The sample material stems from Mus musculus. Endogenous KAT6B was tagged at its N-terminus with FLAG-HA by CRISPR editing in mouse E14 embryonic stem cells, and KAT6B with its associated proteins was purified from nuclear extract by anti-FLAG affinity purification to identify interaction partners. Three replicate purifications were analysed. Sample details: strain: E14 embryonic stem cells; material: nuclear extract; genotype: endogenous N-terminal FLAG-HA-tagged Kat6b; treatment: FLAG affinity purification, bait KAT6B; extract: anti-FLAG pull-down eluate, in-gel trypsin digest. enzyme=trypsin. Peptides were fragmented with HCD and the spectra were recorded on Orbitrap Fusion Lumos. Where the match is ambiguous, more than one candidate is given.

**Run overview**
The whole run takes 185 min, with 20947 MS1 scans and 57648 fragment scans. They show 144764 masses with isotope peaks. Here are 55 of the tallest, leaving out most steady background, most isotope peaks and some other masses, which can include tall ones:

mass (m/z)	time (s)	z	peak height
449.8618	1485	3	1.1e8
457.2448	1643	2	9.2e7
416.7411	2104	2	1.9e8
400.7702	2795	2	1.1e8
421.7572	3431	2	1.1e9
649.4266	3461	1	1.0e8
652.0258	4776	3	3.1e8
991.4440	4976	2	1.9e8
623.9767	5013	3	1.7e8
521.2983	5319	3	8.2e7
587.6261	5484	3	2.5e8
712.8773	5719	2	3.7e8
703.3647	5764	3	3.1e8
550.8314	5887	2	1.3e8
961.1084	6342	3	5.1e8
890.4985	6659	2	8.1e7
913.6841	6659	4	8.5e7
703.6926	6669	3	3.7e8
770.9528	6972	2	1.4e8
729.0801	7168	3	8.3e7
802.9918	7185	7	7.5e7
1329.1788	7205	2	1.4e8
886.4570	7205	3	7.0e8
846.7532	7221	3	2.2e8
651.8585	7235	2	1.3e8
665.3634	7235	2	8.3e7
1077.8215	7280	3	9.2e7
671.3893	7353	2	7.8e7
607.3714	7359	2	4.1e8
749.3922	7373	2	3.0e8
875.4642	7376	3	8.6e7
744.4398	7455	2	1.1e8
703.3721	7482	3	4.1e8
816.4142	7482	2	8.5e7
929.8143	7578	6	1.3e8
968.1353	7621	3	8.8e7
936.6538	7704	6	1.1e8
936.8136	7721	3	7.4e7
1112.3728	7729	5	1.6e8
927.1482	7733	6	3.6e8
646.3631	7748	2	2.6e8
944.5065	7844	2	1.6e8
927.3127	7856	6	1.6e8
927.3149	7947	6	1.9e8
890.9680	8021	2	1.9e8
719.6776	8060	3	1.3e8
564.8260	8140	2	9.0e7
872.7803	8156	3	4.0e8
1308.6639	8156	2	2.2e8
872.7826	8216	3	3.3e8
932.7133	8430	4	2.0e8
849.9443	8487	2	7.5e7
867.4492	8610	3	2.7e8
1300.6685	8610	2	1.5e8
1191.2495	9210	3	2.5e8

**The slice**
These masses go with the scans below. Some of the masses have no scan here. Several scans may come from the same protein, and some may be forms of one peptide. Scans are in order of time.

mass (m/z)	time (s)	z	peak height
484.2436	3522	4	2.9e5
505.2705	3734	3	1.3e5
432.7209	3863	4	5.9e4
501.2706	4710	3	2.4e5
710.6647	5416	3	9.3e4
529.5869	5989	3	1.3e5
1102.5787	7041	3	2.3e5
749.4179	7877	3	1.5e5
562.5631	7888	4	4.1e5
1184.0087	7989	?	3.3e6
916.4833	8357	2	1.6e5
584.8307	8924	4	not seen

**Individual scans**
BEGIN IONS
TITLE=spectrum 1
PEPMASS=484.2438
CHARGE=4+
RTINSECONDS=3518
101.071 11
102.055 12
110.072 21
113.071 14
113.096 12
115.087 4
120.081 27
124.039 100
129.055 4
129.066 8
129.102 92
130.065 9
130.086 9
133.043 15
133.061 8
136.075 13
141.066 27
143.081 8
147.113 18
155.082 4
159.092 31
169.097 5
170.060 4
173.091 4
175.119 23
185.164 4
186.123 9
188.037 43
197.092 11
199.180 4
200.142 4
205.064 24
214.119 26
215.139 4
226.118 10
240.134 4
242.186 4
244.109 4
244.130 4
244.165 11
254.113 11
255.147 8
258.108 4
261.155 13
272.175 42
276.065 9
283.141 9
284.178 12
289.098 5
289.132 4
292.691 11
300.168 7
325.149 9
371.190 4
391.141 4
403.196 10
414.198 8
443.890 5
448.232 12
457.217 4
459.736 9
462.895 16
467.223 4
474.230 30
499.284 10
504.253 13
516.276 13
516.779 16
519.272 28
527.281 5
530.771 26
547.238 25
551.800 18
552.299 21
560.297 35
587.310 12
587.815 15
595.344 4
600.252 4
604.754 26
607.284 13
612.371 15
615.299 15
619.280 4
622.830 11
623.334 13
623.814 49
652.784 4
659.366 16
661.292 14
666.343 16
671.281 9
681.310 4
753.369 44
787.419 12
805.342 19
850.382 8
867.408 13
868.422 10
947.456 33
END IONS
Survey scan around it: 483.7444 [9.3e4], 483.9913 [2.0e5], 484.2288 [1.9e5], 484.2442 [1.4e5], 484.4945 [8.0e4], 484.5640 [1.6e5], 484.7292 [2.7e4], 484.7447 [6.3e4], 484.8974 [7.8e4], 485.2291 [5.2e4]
Interpretation: LKEQLLDC(+57.02)KGEDGWNK selected as M+1 [99%]
Peak labels: imm(Q) (101.071), imm(E) (102.055), y1-H2O (129.102), y1-NH3 (130.086), imm(C(cam)) (133.043), y1 (147.113), imm(W) (159.092), b2 (242.186), y2-NH3 (244.130), y2 (261.155), y8++ (467.223), b4 (499.284), y4 (504.253), y9++ (547.238), b5-NH3 (595.344), y10++ (604.754), y15+++ (607.284), b5 (612.371), y5 (619.280), y11-NH3++ (652.784), y11++ (661.292), y7 (805.342)

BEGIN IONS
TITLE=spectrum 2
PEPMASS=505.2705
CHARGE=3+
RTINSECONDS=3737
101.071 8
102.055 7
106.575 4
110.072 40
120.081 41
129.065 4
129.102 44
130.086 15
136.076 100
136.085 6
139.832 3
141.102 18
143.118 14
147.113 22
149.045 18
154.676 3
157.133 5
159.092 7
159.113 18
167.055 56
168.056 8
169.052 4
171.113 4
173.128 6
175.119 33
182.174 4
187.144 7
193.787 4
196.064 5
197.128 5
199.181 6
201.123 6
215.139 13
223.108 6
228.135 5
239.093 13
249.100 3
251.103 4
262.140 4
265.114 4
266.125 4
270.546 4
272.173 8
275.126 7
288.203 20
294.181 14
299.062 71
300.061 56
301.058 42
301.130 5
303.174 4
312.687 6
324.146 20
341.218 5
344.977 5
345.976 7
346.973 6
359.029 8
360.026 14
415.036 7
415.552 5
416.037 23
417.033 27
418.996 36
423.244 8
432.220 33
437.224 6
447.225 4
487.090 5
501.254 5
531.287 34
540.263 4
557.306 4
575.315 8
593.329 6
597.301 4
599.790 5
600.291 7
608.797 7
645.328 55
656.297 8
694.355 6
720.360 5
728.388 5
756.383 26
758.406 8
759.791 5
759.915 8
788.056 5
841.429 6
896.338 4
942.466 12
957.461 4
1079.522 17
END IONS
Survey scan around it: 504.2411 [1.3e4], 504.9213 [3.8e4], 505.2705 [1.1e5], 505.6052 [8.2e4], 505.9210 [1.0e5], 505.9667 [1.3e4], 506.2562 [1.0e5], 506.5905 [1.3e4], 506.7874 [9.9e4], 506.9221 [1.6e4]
Interpretation: KYISTYINVQER [99%]
Peak labels: imm(Q) (101.071), imm(E) (102.055), imm(Y) (136.076), y1 (175.119), y3 (432.220), y4 (531.287), b5-H2O (575.315), b5 (593.329), y5 (645.328), b6 (756.383), y6 (758.406)

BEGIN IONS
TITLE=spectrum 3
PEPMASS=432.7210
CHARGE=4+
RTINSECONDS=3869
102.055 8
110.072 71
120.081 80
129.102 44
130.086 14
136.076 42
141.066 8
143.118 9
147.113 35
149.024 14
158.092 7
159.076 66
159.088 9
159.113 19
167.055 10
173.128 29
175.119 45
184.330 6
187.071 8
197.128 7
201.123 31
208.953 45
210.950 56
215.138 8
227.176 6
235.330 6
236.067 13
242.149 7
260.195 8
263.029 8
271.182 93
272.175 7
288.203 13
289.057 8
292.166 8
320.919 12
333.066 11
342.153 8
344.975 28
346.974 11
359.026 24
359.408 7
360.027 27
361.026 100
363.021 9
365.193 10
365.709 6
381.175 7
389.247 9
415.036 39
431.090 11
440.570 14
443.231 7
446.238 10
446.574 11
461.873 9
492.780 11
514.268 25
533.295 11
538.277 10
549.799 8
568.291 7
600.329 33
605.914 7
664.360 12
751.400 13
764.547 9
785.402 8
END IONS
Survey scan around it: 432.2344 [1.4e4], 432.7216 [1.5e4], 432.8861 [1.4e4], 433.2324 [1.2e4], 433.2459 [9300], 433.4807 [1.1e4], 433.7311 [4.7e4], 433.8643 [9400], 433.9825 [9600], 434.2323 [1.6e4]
Interpretation: DAGFHTNGTGLDLRPR selected as M+1 [99%]
Peak labels: imm(H) (110.072), imm(F) (120.081), y1-NH3 (158.092), a2 (159.076), y1 (175.119), b2 (187.071), y4++ (271.182), y2 (272.175), internal GFH (342.153), y12+++ (446.238), y12+++ M+1 (446.574), y9++ (492.780), y14+++ (514.268), y10++ (549.799), y11++ (600.329)

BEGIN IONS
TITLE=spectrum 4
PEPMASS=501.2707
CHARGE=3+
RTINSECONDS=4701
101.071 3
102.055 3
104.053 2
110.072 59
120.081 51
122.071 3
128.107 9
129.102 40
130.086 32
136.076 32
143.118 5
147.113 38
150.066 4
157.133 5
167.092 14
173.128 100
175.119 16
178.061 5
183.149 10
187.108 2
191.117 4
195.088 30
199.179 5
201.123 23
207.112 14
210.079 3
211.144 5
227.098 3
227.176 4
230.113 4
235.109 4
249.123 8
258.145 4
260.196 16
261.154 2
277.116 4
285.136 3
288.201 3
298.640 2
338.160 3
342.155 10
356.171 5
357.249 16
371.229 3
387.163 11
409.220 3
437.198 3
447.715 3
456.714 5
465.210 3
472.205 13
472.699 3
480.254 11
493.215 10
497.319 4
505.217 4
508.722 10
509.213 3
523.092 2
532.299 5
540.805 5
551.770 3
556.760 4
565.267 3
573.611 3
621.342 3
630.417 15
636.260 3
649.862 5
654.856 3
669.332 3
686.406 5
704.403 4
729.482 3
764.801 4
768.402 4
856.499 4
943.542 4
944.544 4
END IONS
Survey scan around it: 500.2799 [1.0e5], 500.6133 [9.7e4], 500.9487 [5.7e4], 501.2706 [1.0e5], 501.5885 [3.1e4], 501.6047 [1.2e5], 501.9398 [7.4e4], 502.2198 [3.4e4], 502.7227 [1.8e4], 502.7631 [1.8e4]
Interpretation: GHFYMHVGSLLLK [99%]
Peak labels: imm(M) (104.053), imm(H) (110.072), imm(F) (120.081), y1-H2O (129.102), y1-NH3 (130.086), imm(Y) (136.076), y1 (147.113), a2 (167.092), internal SL-CO (173.128), b2 (195.088), internal LL-CO (199.179), internal SL (201.123), internal LL (227.176), internal GSL (258.145), y2 (260.196), internal HF (285.136), b3 (342.155), internal GSLL (371.229), b6++ (387.163), b8++ (465.210), b4 (505.217), b9++ (508.722), b10++ (565.267), y6 (630.417), b5 (636.260), y7 (729.482)

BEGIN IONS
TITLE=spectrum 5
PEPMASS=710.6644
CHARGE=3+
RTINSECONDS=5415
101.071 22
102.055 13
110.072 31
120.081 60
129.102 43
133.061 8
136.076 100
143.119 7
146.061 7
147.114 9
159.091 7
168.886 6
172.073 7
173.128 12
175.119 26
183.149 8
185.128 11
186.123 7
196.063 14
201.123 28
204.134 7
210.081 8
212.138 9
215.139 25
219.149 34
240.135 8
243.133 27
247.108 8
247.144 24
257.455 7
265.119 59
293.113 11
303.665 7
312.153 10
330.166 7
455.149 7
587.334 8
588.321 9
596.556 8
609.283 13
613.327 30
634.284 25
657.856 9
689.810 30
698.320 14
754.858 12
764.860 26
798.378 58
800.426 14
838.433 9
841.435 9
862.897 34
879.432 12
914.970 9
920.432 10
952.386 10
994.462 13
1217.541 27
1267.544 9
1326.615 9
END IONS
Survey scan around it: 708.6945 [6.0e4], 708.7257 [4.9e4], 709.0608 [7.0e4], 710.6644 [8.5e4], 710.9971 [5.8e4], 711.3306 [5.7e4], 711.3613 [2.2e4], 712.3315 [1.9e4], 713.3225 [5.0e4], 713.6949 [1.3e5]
Interpretation: EYLESLQC(+57.02)LDSDKSTWR [99%]
Peak labels: imm(Q) (101.071), a1 (102.055), imm(Y) (136.076), imm(W) (159.091), y1 (175.119), a2 (265.119), b2 (293.113), internal LES-H2O (312.153), internal LES (330.166), y10++ (634.284), y11-NH3++ (689.810), y11++ (698.320), y12++ (754.858), y13++ (798.378), y14++ (862.897), y7 (879.432), y8 (994.462)

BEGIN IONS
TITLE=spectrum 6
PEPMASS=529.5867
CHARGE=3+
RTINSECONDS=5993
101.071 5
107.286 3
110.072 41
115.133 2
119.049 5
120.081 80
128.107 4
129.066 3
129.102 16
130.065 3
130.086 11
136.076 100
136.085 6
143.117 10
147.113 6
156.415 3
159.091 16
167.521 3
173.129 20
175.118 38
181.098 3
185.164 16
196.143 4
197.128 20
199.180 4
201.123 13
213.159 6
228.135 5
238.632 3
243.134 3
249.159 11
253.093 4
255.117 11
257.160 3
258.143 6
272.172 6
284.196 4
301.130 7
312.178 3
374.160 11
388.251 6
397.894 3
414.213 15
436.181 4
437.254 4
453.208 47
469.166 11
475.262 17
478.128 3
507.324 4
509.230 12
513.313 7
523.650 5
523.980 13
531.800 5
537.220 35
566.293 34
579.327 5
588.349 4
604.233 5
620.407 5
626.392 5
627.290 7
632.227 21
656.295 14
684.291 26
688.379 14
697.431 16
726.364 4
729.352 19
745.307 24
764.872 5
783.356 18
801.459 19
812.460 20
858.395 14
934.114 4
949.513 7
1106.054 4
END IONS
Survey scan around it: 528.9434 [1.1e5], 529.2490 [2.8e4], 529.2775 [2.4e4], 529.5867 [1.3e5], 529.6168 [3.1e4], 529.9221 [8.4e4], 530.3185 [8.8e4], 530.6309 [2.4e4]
Interpretation: DDTHYLLYIYDR [99%]
Peak labels: imm(H) (110.072), imm(Y) (136.076), y1 (175.118), internal HYL (414.213), y3-NH3 (436.181), y3 (453.208), b4 (469.166), y4 (566.293), a5 (604.233), b5 (632.227), y5 (729.352), b6 (745.307), b7 (858.395)

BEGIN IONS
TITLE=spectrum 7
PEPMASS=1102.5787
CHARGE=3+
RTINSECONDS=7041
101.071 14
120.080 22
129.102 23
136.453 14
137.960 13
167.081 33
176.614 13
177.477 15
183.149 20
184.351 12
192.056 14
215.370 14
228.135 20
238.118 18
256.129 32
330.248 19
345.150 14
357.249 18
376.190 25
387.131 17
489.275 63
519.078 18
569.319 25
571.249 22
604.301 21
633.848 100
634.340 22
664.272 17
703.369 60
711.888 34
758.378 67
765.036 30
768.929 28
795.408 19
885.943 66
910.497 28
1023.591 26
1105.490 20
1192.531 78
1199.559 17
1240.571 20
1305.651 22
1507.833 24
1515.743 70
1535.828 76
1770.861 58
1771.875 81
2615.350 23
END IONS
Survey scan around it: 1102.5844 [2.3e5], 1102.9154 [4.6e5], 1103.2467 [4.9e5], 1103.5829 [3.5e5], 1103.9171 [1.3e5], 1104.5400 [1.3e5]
Interpretation: RPLSASLGQLNEVGLPSAPILSDESAVDLSNR [90%]
Peak labels: imm(Q) (101.071), internal LN (228.135), internal PSA-H2O (238.118), internal PSA (256.129), y3 (376.190), y4 (489.275), b11++ (569.319), y5 (604.301), b12++ (633.848), y6 (703.369), b14++ (711.888), y14++ (758.378), y17++ (885.943), b9 (910.497), b10 (1023.591), y10 (1105.490), y11 (1192.531), y12 (1305.651), y14 (1515.743), b15 (1535.828), y17 (1770.861), y17 M+1 (1771.875)

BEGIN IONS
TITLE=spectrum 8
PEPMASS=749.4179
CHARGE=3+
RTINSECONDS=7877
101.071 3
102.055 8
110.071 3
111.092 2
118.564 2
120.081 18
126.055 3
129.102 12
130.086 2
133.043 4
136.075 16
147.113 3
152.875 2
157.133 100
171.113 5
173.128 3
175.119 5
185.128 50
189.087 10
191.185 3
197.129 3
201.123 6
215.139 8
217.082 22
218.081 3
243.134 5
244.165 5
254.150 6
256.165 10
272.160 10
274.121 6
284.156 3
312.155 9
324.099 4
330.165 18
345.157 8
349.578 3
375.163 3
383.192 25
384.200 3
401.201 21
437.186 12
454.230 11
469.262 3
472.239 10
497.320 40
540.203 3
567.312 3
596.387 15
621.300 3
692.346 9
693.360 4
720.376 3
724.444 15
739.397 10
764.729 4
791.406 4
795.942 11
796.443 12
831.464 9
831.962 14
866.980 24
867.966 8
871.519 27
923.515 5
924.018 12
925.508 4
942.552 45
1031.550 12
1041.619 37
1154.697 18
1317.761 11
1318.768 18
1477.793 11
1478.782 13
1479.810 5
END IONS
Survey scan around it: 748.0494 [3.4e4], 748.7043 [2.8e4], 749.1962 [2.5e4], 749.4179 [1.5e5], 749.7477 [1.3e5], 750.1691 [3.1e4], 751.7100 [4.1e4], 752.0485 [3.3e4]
Interpretation: ALSELAALC(+57.02)YLVAFQVPRPK [99%]
Peak labels: imm(Q) (101.071), imm(E) (102.055), imm(F) (120.081), y1-H2O (129.102), y1-NH3 (130.086), imm(C(cam)) (133.043), imm(Y) (136.075), y1 (147.113), a2 (157.133), internal VA (171.113), internal LS-CO (173.128), b2 (185.128), internal SE-CO (189.087), internal VP (197.129), internal LS (201.123), internal EL-CO (215.139), internal SE (217.082), internal EL (243.134), y2 (244.165), b3-H2O (254.150), internal LAA (256.165), b3 (272.160), internal LC(+57.02) (274.121), internal LSE-H2O (312.155), internal C(+57.02)Y (324.099), internal LSE (330.165), internal ALC(+57.02) (345.157), b4-H2O (383.192), b4 (401.201), internal LC(+57.02)Y (437.186), y4 (497.320), b6-H2O (567.312), y5 (596.387), y6 (724.444), y12++ (739.397), y13++ (795.942), y13++ M+1 (796.443), y14++ (831.464), y14++ M+1 (831.962), y15++ (866.980), y7 (871.519), y16++ (923.515), y8 (942.552), y18++ (1031.550), y9 (1041.619), y10 (1154.697), y11 (1317.761), y12 (1477.793)

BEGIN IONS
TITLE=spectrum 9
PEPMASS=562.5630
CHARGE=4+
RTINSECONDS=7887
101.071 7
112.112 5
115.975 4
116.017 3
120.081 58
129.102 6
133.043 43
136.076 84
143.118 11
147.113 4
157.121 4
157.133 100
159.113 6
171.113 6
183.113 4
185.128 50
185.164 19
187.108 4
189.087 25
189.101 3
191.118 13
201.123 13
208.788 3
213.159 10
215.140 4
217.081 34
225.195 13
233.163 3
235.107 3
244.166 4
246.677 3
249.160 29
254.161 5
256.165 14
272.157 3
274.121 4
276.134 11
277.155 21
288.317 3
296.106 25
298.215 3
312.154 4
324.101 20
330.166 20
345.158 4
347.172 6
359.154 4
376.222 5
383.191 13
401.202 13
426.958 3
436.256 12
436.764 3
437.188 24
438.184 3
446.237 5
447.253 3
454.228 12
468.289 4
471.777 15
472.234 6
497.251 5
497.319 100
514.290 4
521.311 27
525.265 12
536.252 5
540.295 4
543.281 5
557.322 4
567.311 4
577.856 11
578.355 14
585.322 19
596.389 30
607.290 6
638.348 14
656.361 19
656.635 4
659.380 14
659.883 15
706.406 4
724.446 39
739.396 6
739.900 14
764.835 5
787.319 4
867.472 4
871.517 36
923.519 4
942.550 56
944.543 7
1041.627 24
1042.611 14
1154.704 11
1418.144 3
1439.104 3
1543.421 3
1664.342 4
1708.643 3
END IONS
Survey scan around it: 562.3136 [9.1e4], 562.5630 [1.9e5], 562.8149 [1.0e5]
Interpretation: ALSELAALC(+57.02)YLVAFQVPRPK selected as M+1 [99%]
Peak labels: imm(Q) (101.071), imm(F) (120.081), y1-H2O (129.102), imm(C(cam)) (133.043), imm(Y) (136.076), internal VA-CO (143.118), y1 (147.113), a2 (157.133), internal VA (171.113), internal LS-H2O (183.113), b2 (185.128), internal LV-CO (185.164), internal SE-CO (189.087), internal LS (201.123), internal LV (213.159), internal SE (217.081), y2 (244.166), y4++ (249.160), internal PR (254.161), internal LAA (256.165), b3 (272.157), internal LC(+57.02) (274.121), internal FQ (276.134), internal YL (277.155), internal C(+57.02)Y-CO (296.106), internal LSE-H2O (312.154), internal C(+57.02)Y (324.101), internal LSE (330.166), internal ALC(+57.02) (345.158), internal AFQ (347.172), internal YLV (376.222), b4-H2O (383.191), b4 (401.202), y7++ (436.256), internal LC(+57.02)Y (437.188), internal VAFQ (446.237), y8++ (471.777), y4 (497.319), b5 (514.290), y9++ (521.311), internal C(+57.02)YLV (536.252), b6-H2O (567.311), y10++ (577.856), y10++ M+1 (578.355), b6 (585.322), y5 (596.389), b7-H2O (638.348), b7 (656.361), y11++ (659.380), y11++ M+1 (659.883), y6 (724.446), y12++ (739.396), y12++ M+1 (739.900), y7 (871.517), y16++ (923.519), y8 (942.550), y9 (1041.627), y10 (1154.704)

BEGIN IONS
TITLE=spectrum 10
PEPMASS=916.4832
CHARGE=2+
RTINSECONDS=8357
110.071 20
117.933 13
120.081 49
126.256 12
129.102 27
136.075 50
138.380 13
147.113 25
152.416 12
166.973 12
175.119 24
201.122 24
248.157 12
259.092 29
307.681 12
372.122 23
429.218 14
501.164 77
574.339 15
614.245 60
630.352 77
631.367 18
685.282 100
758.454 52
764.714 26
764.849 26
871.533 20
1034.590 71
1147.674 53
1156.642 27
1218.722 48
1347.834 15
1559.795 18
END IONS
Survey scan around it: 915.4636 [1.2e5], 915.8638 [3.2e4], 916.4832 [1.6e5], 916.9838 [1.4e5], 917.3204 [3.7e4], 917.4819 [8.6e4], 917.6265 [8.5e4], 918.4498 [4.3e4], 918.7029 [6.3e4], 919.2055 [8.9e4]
Interpretation: C(+39.99)VEELALYLKPLSSAR [70%]
Peak labels: imm(Y) (136.075), y1 (175.119), internal LS (201.122), internal EE (259.092), b3 (372.122), b4 (501.164), y10++ (574.339), b5 (614.245), y6 (630.352), b6 (685.282), y7 (758.454), y8 (871.533), y9 (1034.590), y10 (1147.674), y11 (1218.722)

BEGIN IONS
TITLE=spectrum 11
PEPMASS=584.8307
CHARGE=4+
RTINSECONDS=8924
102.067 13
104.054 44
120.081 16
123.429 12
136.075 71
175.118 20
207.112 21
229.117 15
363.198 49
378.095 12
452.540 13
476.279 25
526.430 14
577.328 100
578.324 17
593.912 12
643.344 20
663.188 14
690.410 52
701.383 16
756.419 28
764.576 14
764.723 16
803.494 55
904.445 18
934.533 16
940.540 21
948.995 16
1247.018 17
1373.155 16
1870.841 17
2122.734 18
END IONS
Interpretation: ATNKDLLLAYANLMLLTLSTR selected as M+1 [99%]
Peak labels: imm(M) (104.054), imm(Y) (136.075), y1 (175.118), internal DL (229.117), y3 (363.198), y4 (476.279), y5 (577.328), y6 (690.410), b13++ (701.383), b7 (756.419), y7 (803.494), y8 (934.533), b9 (940.540)

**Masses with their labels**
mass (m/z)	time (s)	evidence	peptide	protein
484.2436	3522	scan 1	LKEQLLDC(+57.02)KGEDGWNK selected as M+1	Ranbp2
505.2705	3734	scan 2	KYISTYINVQER	Ranbp2
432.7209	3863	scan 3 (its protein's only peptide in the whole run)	DAGFHTNGTGLDLRPR selected as M+1	Rbm12b2 (or a close relative) (rests on one peptide)
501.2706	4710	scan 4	GHFYMHVGSLLLK	Ranbp2
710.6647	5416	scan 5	EYLESLQC(+57.02)LDSDKSTWR	Ranbp2
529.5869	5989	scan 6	DDTHYLLYIYDR	Exosc10
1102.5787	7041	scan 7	RPLSASLGQLNEVGLPSAPILSDESAVDLSNR	Rc3h1
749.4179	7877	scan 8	ALSELAALC(+57.02)YLVAFQVPRPK	Ranbp2
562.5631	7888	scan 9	ALSELAALC(+57.02)YLVAFQVPRPK selected as M+1	Ranbp2
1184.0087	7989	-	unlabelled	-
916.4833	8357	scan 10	C(+39.99)VEELALYLKPLSSAR (uncertain)	Rc3h1, if the peptide is right
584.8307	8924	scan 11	ATNKDLLLAYANLMLLTLSTR selected as M+1	Ranbp2

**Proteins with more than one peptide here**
- Scans 1, 2, 4, 5, 8, 9 and 11: 6 peptides of E3 SUMO-protein ligase RanBP2 (Ranbp2, Q9ERU9). These scans cover residues 47-58, 134-149, 213-250, 288-300 and 311-330 of its 3053 residues.